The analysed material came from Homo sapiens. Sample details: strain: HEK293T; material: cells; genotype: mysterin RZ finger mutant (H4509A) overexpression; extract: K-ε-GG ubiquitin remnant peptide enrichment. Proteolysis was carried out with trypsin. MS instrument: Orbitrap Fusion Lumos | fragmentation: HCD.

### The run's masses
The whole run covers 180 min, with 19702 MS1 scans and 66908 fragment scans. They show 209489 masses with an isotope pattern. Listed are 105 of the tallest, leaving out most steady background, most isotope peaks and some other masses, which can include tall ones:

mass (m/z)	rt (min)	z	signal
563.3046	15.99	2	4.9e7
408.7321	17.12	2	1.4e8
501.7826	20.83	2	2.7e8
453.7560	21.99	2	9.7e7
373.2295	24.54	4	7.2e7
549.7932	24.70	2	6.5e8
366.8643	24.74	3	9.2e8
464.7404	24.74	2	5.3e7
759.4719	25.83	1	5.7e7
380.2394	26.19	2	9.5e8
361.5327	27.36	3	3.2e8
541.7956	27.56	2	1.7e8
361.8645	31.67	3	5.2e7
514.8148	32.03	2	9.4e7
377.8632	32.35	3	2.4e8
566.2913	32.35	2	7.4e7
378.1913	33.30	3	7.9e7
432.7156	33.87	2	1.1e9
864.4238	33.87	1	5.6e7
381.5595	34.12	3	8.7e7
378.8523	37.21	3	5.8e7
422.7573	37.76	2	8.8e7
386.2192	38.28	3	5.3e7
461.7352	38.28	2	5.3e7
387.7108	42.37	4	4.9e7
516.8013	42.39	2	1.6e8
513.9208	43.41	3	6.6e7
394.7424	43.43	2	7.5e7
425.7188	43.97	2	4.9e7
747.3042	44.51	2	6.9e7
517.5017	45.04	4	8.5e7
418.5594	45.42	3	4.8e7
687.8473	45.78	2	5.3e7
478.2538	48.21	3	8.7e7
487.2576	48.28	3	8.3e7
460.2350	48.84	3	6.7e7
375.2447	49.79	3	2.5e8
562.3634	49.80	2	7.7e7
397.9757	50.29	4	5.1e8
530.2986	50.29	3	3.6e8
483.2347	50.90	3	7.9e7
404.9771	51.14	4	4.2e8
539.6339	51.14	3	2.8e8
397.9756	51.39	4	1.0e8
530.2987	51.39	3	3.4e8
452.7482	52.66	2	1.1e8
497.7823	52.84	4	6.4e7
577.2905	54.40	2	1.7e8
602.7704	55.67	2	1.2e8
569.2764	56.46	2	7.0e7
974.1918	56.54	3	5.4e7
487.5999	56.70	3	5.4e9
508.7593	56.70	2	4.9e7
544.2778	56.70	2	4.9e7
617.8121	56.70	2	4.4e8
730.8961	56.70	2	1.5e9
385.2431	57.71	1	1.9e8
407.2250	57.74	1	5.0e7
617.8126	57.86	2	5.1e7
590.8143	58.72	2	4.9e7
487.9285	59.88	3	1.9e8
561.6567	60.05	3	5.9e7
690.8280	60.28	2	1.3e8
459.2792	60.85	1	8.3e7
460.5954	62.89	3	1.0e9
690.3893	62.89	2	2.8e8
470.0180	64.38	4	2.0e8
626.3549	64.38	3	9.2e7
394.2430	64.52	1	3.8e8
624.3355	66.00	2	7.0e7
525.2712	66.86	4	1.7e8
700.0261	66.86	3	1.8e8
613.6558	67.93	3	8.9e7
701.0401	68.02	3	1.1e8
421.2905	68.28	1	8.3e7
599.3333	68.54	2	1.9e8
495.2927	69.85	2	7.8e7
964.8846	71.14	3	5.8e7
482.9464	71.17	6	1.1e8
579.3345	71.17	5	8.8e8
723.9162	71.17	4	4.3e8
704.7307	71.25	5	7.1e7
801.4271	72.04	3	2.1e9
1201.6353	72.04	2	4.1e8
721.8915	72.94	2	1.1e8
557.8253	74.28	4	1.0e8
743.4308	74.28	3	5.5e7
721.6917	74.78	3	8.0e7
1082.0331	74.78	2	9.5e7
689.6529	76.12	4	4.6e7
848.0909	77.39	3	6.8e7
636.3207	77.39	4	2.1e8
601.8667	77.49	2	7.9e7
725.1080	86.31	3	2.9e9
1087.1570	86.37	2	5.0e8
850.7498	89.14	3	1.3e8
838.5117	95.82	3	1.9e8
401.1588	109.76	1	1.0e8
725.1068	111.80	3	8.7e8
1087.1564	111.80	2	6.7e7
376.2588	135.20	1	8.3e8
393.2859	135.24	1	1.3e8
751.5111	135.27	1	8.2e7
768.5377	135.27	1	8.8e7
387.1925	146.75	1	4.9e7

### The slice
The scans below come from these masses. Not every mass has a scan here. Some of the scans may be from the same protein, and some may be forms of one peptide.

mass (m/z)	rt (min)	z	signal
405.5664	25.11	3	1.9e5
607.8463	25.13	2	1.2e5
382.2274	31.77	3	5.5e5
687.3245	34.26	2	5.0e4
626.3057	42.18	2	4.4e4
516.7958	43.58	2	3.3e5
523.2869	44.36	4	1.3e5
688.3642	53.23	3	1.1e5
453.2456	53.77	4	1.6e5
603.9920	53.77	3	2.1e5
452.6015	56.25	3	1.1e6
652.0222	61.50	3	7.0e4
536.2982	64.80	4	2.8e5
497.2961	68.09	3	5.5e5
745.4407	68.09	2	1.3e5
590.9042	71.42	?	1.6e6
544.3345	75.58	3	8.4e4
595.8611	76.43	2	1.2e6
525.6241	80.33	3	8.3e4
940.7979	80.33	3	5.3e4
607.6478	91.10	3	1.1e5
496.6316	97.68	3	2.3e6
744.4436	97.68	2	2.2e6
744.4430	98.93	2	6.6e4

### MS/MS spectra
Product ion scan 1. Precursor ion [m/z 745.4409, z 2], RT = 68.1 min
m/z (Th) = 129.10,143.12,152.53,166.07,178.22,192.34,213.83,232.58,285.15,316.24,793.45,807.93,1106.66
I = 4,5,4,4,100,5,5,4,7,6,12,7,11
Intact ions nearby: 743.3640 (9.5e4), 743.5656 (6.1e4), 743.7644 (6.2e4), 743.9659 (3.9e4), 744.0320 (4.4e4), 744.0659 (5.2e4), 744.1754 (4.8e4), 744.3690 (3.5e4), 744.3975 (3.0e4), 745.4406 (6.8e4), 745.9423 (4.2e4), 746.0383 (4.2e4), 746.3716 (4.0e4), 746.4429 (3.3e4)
Top hit: VANVSLLALYK[GG]GK (confidence 0.85)
Explained peaks:
- 793.45: y6
- 1106.66: y9
- 285.15: b3
- 129.10: y1-H2O
- 143.12: a2

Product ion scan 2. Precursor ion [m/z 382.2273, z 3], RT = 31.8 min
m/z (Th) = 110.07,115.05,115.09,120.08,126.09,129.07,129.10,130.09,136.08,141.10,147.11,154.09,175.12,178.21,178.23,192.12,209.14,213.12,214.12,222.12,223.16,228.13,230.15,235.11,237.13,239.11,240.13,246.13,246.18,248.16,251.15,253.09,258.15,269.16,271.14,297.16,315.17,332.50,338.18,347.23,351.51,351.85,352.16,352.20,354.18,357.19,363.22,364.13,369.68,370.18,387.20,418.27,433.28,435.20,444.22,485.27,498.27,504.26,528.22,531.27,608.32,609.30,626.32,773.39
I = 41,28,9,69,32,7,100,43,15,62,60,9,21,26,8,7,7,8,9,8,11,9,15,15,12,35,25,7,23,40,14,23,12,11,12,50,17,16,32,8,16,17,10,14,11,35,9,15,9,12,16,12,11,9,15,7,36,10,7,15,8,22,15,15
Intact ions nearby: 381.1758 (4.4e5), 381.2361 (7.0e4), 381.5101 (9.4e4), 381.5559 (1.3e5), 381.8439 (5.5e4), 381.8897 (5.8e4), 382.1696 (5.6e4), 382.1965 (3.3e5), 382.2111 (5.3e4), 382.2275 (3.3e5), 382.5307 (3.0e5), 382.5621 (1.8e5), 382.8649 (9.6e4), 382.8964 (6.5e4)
Top hit: unassigned

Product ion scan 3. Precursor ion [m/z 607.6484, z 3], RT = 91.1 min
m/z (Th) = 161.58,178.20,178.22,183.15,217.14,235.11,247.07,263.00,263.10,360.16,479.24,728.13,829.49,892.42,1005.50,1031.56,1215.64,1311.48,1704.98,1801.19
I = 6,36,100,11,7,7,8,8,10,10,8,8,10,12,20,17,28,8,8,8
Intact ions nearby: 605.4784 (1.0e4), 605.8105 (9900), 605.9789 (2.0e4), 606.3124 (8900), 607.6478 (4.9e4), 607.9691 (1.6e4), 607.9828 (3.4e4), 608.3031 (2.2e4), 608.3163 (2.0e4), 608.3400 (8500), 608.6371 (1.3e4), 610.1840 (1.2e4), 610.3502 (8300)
Top hit: FDMIVPILEK[GG]MQDK (confidence 0.80) / FDMIVPILEKMQDK[GG] (confidence 0.10)
Explained peaks for the leading candidate:
- 892.42: y6
- 1005.50: y7
- 1215.64: y9
- 263.10: b2
- 235.11: a2
- 360.16: internal-DMI

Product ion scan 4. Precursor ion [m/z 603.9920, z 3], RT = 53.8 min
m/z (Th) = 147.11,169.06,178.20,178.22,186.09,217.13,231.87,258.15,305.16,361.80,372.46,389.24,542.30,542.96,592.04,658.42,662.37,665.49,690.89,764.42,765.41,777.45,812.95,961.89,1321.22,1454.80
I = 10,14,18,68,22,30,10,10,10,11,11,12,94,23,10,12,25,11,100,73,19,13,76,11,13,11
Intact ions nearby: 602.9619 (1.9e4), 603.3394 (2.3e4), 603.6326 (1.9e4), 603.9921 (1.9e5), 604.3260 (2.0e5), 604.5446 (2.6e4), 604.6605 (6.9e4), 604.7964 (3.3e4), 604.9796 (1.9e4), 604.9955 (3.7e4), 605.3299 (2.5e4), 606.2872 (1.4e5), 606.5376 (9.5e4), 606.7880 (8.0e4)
Top hit: ANPFGGASHAK[GG]GIVLEK (confidence 0.90)
Explained peaks:
- 147.11: y1
- 389.24: y3
- 658.42: y6
- 662.37: y12^2+
- 690.89: y13^2+
- 764.42: y14^2+
- 812.95: y15^2+
- 542.30: y15^3+
- 186.09: b2
- 258.15: y2-H2O
- 169.06: b2-NH3

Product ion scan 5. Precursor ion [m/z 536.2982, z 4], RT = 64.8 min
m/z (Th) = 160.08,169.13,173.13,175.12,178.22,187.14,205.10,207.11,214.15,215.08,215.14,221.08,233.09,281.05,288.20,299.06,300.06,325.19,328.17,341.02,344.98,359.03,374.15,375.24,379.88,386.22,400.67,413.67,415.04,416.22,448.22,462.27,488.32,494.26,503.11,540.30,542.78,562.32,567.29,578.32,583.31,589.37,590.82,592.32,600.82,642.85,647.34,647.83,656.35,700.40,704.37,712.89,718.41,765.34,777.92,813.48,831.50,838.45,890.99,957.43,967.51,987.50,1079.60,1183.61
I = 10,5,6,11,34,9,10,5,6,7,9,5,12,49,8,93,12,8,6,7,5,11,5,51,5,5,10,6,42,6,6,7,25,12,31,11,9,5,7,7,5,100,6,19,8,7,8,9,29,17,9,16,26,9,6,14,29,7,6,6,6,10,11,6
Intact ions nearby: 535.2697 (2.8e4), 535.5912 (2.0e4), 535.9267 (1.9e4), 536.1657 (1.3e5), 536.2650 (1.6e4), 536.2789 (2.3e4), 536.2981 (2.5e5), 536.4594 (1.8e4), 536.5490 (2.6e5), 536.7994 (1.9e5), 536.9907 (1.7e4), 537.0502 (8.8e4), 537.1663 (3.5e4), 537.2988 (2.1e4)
Top hit: MTLK[GG]NREPVQLETLSIR (confidence 0.99)
Explained peaks:
- 175.12: y1
- 288.20: y2
- 375.24: y3
- 488.32: y4
- 589.37: y5
- 718.41: y6
- 831.50: y7
- 233.09: b2
- 987.50: b7
- 494.26: b7^2+
- 542.78: b8^2+
- 1183.61: b9
- 592.32: b9^2+
- 656.35: b10^2+
- 712.89: b11^2+
- 700.40: y6-H2O
- 813.48: y7-H2O
- 215.08: b2-H2O
- 328.17: b3-H2O
- 583.31: b9-H2O^2+
- 647.34: b10-H2O^2+
- 647.83: b10-NH3^2+
- 704.37: b11-NH3^2+
- 205.10: a2
- 325.19: internal-PVQ

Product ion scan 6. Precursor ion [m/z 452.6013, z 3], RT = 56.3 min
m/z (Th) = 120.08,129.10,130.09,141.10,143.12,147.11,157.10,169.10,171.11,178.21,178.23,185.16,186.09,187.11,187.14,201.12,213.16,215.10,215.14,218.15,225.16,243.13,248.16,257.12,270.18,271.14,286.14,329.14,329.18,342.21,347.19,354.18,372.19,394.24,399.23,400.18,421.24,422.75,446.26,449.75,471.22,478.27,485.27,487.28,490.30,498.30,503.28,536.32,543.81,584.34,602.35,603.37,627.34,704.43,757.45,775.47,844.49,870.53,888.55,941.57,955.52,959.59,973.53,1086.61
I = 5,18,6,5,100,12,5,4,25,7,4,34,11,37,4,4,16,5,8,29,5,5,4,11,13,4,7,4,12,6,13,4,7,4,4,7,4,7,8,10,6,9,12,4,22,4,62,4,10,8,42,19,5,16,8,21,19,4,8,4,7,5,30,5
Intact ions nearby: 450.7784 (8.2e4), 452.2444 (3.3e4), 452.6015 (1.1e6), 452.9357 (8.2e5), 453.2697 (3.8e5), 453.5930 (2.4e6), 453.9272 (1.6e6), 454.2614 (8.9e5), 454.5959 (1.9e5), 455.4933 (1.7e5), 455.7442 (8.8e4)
Top hit: GIVLEK[GG]VGVEAK (confidence 0.99)
Explained peaks:
- 147.11: y1
- 218.15: y2
- 347.19: y3
- 446.26: y4
- 503.28: y5
- 602.35: y6
- 844.49: y7
- 422.75: y7^2+
- 973.53: y8
- 1086.61: y9
- 543.81: y9^2+
- 171.11: b2
- 270.18: b3
- 129.10: y1-H2O
- 130.09: y1-NH3
- 201.12: y2-NH3
- 329.18: y3-H2O
- 485.27: y5-H2O
- 584.34: y6-H2O
- 955.52: y8-H2O
- 478.27: y8-H2O^2+
- 143.12: a2
- 157.10: internal-VG
- 185.16: internal-IV-CO
- 213.16: internal-IV
- 215.14: internal-LE-CO
- 243.13: internal-LE
- 286.14: internal-GVE
- 342.21: internal-K[GG]V
- 354.18: internal-EK[GG]-H2O
- 372.19: internal-EK[GG]
- 498.30: internal-K[GG]VGV

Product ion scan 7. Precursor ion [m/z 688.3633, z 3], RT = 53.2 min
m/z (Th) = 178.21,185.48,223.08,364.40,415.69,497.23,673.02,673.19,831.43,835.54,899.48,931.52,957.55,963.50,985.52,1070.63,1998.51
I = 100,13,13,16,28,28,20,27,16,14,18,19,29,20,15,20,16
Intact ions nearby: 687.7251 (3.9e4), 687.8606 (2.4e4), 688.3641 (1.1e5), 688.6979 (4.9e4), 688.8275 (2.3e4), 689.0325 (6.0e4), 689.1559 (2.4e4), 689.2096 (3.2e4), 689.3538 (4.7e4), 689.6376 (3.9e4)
Top hit: HQAQIDHYLGLANKNVK[GG] (confidence 0.45) / HQAQIDHYLGLANK[GG]NVK (confidence 0.40)
Explained peaks for the leading candidate:
- 957.55: y8
- 1070.63: y9
- 899.48: y15^2+
- 963.50: y16^2+
- 415.69: b7^2+
- 497.23: b8^2+

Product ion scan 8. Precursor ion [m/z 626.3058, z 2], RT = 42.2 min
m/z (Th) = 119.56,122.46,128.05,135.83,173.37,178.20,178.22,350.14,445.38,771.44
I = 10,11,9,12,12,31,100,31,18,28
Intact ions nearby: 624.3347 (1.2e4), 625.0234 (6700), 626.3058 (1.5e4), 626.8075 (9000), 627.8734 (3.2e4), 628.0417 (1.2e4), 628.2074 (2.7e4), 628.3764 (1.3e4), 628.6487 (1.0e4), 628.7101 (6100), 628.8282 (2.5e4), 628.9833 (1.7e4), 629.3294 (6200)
Top hit: YGEMPVDK[GG]AK (confidence 0.55) / YGEMPVDKAK[GG] (confidence 0.05)
Explained peaks for the leading candidate:
- 771.44: y6
- 350.14: b3

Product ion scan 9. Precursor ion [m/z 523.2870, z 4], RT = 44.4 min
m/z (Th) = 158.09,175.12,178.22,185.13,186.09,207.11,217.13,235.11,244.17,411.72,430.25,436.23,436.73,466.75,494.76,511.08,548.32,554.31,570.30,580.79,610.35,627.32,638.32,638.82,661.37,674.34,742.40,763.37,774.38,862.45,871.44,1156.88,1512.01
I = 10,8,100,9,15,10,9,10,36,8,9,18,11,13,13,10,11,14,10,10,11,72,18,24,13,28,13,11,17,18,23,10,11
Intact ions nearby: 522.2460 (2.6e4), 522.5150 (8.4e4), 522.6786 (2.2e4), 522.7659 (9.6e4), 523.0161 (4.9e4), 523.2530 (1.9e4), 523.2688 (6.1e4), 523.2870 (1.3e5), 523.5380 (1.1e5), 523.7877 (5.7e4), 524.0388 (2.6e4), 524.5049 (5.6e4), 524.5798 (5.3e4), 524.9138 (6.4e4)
Top hit: KAHLGTALK[GG]ANPFGGASHAK (confidence 0.40) / K[GG]AHLGTALKANPFGGASHAK (confidence 0.20)
Explained peaks for the leading candidate:
- 570.30: y6
- 627.32: y7
- 774.38: y8
- 871.44: y9
- 436.23: y9^2+
- 610.35: b11^2+
- 217.13: b4-NH3^2+
- 661.37: b7-H2O
- 186.09: internal-GGA

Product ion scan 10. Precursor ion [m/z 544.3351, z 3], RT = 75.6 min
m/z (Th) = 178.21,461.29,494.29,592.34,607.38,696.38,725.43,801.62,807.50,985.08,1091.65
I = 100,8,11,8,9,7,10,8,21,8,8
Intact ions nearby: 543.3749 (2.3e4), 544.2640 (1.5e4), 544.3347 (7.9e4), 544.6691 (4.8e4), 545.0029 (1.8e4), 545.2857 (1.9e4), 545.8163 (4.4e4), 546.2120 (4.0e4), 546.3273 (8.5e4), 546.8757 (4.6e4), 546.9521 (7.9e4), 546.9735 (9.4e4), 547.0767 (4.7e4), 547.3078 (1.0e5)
Top hit: VVK[GG]VANVSLLALYK (confidence 0.90)
Explained peaks:
- 494.29: y4
- 607.38: y5
- 807.50: y7
- 1091.65: y10
- 725.43: b6

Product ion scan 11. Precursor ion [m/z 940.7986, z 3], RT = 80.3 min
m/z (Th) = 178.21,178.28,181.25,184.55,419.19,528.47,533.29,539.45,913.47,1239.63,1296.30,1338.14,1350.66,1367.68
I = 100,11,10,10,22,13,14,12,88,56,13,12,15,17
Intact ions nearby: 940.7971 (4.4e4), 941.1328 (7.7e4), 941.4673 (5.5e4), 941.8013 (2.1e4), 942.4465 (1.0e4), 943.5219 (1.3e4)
Top hit: DVFGLDFGTTSAK[GG]QPTQPASELPSGR (confidence 0.60)
Explained peaks:
- 913.47: y9
- 1239.63: y12
- 1367.68: y13
- 419.19: b4
- 1350.66: y13-NH3

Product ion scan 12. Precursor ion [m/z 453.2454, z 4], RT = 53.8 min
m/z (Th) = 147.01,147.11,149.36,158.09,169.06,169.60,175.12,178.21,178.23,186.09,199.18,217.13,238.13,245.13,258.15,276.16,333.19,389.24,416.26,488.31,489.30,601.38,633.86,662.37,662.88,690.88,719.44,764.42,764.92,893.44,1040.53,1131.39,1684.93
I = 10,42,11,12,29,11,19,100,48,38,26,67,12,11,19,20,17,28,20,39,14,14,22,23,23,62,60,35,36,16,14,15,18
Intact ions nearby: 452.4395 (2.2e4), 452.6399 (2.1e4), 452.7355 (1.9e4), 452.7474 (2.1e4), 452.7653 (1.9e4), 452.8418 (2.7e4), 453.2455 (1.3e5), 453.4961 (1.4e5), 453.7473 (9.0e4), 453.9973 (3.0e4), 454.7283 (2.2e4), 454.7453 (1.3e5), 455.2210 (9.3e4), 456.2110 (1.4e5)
The same neutral mass as scan 4, at another charge and at about the same time. The peaks in common include scan 4's b2, y1, y3, y12^2+, y13^2+ and y14^2+.
Top hit: ANPFGGASHAK[GG]GIVLEK (confidence 0.99)
Explained peaks:
- 147.11: y1
- 276.16: y2
- 389.24: y3
- 488.31: y4
- 633.86: y11^2+
- 662.37: y12^2+
- 690.88: y13^2+
- 764.42: y14^2+
- 186.09: b2
- 258.15: y2-H2O
- 169.06: b2-NH3
- 158.09: a2
- 662.88: y12^2+ iso1
- 764.92: y14^2+ iso1

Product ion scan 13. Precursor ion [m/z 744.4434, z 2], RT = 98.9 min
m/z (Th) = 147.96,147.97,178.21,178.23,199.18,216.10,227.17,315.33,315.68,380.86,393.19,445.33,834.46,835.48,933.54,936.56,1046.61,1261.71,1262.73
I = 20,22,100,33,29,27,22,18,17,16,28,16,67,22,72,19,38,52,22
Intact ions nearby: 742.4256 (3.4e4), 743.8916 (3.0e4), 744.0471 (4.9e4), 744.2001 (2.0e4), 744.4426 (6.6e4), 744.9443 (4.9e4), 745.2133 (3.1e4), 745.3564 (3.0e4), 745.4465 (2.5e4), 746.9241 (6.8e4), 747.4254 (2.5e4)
Top hit: LISQIVSSITASLR (confidence 0.90)
Explained peaks:
- 834.46: y8
- 933.54: y9
- 1046.61: y10
- 1261.71: y12
- 227.17: b2
- 199.18: a2
- 216.10: internal-SQ

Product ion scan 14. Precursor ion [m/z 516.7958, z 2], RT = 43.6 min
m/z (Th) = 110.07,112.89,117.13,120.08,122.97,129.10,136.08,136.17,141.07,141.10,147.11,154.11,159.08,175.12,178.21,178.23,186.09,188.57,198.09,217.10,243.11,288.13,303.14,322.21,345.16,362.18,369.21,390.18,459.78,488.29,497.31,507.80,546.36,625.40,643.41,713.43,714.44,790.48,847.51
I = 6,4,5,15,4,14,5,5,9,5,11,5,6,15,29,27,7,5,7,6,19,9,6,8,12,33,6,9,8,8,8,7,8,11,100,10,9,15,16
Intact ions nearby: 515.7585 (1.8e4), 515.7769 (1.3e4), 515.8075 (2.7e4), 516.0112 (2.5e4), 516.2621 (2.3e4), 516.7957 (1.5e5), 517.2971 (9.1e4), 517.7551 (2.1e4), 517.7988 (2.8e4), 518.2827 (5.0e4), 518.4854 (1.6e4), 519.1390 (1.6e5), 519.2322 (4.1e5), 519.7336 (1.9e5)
Top hit: not identified

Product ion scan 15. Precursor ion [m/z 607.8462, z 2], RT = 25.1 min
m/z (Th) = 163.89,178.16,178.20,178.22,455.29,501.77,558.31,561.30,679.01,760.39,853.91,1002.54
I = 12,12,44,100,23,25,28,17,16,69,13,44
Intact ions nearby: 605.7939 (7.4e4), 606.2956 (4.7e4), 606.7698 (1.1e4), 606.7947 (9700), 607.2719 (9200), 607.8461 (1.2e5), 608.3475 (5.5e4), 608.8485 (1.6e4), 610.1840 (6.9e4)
Top hit: VLK[GG]AQAQSQK (confidence 0.90)
Explained peaks:
- 561.30: y5
- 760.39: y7
- 1002.54: y8
- 501.77: y8^2+
- 558.31: y9^2+
- 455.29: b3

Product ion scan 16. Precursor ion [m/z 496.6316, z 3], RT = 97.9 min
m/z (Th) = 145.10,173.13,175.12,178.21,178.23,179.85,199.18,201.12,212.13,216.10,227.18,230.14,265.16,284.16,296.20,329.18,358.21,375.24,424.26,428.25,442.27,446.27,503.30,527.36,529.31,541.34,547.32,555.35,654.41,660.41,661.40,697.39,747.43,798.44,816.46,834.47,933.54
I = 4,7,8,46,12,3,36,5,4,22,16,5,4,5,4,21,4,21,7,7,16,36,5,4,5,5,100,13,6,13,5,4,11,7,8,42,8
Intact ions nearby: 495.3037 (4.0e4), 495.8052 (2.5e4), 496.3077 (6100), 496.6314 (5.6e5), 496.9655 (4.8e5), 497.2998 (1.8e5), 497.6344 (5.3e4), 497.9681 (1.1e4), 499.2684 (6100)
Same neutral mass as scan 13, in a different charge state. The peaks in common include scan 13's b2, y8 and y9.
Top hit: LISQIVSSITASLR (confidence 0.99)
Explained peaks:
- 175.12: y1
- 375.24: y3
- 446.27: y4
- 547.32: y5
- 660.41: y6
- 747.43: y7
- 834.47: y8
- 933.54: y9
- 227.18: b2
- 442.27: b4
- 555.35: b5
- 654.41: b6
- 358.21: y3-NH3
- 529.31: y5-H2O
- 265.16: y5-H2O^2+
- 816.46: y8-H2O
- 296.20: b3-H2O
- 424.26: b4-H2O
- 199.18: a2
- 527.36: a5
- 173.13: internal-IS-CO
- 201.12: internal-IS
- 216.10: internal-SQ
- 329.18: internal-ISQ
- 428.25: internal-SQIV

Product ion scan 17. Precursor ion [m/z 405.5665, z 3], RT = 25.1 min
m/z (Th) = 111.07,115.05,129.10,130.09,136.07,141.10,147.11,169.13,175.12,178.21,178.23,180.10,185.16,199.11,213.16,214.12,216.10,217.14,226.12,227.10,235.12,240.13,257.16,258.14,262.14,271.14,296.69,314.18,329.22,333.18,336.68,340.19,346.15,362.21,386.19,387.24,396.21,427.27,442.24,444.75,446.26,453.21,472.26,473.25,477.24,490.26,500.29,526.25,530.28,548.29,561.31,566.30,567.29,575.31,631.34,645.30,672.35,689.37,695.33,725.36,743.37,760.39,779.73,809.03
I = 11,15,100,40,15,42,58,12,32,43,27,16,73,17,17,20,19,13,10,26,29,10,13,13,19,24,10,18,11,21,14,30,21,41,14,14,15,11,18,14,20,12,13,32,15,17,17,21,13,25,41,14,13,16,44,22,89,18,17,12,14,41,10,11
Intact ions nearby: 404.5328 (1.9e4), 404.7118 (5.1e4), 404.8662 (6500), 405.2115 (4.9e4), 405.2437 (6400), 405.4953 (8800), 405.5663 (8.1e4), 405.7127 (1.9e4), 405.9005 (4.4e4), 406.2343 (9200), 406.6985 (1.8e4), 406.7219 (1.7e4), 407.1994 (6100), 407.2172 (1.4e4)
Top hit: VLK[GG]AQAQSQK (confidence 0.99)
Explained peaks:
- 147.11: y1
- 362.21: y3
- 490.26: y4
- 561.31: y5
- 689.37: y6
- 760.39: y7
- 213.16: b2
- 129.10: y1-H2O
- 130.09: y1-NH3
- 257.16: y2-H2O
- 258.14: y2-NH3
- 472.26: y4-H2O
- 743.37: y7-NH3
- 185.16: a2
- 271.14: internal-AQA
- 427.27: internal-LK[GG]A
- 442.24: internal-K[GG]AQ

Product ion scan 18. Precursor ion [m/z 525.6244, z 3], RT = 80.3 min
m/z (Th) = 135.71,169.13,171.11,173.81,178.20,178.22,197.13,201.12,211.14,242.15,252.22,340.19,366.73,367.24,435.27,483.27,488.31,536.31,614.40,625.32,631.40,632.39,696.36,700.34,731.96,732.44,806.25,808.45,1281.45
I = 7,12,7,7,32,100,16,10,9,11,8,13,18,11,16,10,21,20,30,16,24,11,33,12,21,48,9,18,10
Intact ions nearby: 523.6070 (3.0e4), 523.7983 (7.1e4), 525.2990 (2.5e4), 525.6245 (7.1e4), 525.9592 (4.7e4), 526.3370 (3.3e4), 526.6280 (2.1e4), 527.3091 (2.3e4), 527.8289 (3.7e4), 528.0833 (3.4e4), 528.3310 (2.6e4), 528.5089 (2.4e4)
Top hit: LGDPLEAFPVFK[GG]K (confidence 0.70) / LGDPLEAFPVFKK[GG] (confidence 0.20)
Explained peaks for the leading candidate:
- 536.31: y3
- 732.44: y5
- 366.73: y5^2+
- 171.11: b2
- 625.32: b6
- 696.36: b7
- 340.19: internal-PLE

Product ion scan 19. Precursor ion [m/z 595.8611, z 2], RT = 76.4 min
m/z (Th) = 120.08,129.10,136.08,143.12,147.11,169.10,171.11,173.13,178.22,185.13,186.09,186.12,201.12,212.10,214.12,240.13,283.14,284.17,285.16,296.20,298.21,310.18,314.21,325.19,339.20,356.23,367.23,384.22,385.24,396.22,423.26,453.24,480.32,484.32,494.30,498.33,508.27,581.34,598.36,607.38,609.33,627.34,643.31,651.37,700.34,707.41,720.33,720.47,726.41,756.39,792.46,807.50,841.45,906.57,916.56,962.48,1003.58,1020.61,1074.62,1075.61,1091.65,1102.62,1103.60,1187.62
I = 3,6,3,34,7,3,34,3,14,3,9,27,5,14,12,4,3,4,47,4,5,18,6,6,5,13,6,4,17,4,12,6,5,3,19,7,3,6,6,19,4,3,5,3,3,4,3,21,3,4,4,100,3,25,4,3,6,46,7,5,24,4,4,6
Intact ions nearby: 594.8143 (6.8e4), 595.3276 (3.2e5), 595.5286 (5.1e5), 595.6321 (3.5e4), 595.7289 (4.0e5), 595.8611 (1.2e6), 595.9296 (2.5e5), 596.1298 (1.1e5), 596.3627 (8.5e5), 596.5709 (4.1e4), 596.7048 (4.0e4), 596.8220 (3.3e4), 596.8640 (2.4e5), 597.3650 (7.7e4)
Against scan 1, the neutral mass is about 299.16 Da lighter. Shared peaks include that scan's b3. Shifted by that mass: scan 1's y6 to 494.30 (y4 here), y9 to 807.50 (y7 here).
Top hit: VANVSLLALYK (confidence 0.99)
Explained peaks:
- 147.11: y1
- 310.18: y2
- 423.26: y3
- 494.30: y4
- 607.38: y5
- 720.47: y6
- 807.50: y7
- 906.57: y8
- 1020.61: y9
- 1091.65: y10
- 171.11: b2
- 285.16: b3
- 384.22: b4
- 129.10: y1-H2O
- 1003.58: y9-NH3
- 1074.62: y10-NH3
- 453.24: b5-H2O
- 143.12: a2
- 356.23: a4
- 173.13: internal-SL-CO
- 185.13: internal-LA
- 186.09: internal-AN
- 186.12: internal-NV-CO
- 201.12: internal-SL
- 214.12: internal-NV
- 296.20: internal-SLL-H2O
- 298.21: internal-LLA
- 314.21: internal-SLL
- 385.24: internal-SLLA
- 136.08: imm. Y

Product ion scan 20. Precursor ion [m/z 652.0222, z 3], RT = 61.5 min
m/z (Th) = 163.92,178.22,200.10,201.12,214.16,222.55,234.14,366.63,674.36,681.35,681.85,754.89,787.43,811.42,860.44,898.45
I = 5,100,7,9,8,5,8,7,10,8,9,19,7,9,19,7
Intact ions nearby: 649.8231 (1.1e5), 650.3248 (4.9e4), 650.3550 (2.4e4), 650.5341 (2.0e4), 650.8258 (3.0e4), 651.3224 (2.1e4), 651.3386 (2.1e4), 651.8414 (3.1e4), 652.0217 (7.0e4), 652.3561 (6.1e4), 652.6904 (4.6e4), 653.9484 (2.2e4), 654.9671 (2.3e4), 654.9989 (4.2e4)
Top hit: SAK[GG]HRPEDVVQFLVSK (confidence 0.90)
Explained peaks:
- 234.14: y2
- 681.35: b11^2+
- 754.89: b12^2+
- 811.42: b13^2+
- 681.85: b11^2+ iso1

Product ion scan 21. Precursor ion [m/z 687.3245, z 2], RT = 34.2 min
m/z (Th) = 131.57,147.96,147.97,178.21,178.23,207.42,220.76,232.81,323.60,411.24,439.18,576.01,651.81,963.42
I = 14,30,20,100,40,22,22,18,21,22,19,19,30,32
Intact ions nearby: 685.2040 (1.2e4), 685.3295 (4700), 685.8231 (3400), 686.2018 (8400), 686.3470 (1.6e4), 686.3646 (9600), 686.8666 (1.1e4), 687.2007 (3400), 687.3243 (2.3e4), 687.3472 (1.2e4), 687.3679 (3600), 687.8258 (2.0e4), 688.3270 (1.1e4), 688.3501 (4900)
Top hit: APK[GG]SAC[Carbamidomethyl]GVC[Carbamidomethyl]PGR (confidence 0.60)
Explained peaks:
- 963.42: y9
- 651.81: y11^2+
- 411.24: b3

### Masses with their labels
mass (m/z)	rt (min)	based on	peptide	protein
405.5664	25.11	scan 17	VLK[GG]AQAQSQK	RPL34
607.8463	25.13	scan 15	VLK[GG]AQAQSQK	RPL34
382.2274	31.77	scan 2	unassigned	-
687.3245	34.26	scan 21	APK[GG]SAC[Carbamidomethyl]GVC[Carbamidomethyl]PGR (uncertain)	RPL34, if the peptide is right
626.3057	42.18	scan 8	YGEMPVDK[GG]AK (uncertain)	ILK, if the peptide is right
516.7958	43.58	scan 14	unassigned	-
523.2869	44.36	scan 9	KAHLGTALK[GG]ANPFGGASHAK (only a guess)	RPS23, if the peptide is right
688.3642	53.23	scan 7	HQAQIDHYLGLANKNVK[GG] (site uncertain)	RTN4 (or a close relative)
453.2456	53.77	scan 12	ANPFGGASHAK[GG]GIVLEK	RPS23
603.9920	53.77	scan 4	ANPFGGASHAK[GG]GIVLEK	RPS23
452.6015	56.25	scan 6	GIVLEK[GG]VGVEAK	RPS23
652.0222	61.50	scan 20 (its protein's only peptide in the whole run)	SAK[GG]HRPEDVVQFLVSK	HS1BP3 (rests on one peptide)
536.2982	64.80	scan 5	MTLK[GG]NREPVQLETLSIR	SNRPD1
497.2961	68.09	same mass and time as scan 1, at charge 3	VANVSLLALYK[GG]GK	RPS23
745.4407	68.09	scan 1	VANVSLLALYK[GG]GK	RPS23
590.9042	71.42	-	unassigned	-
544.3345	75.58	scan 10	VVK[GG]VANVSLLALYK	RPS23
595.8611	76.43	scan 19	VANVSLLALYK	RPS23
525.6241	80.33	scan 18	LGDPLEAFPVFK[GG]K (site uncertain)	NAA40
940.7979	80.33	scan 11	DVFGLDFGTTSAK[GG]QPTQPASELPSGR (uncertain)	LZTR1, if the peptide is right
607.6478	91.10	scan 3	FDMIVPILEK[GG]MQDK (site uncertain)	ILK
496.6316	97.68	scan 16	LISQIVSSITASLR	TUBA1B (or a close relative)
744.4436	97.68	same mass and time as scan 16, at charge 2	LISQIVSSITASLR	TUBA1B (or a close relative)
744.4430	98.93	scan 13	LISQIVSSITASLR	TUBA1B (or a close relative)

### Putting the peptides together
- Scans 1, 4, 6, 10, 12 and 19: 5 peptides of Small ribosomal subunit protein uS12 (RPS23, P62266). These scans cover residues 38-60 and 122-137 of its 143 residues. Scan 9 may belong here too.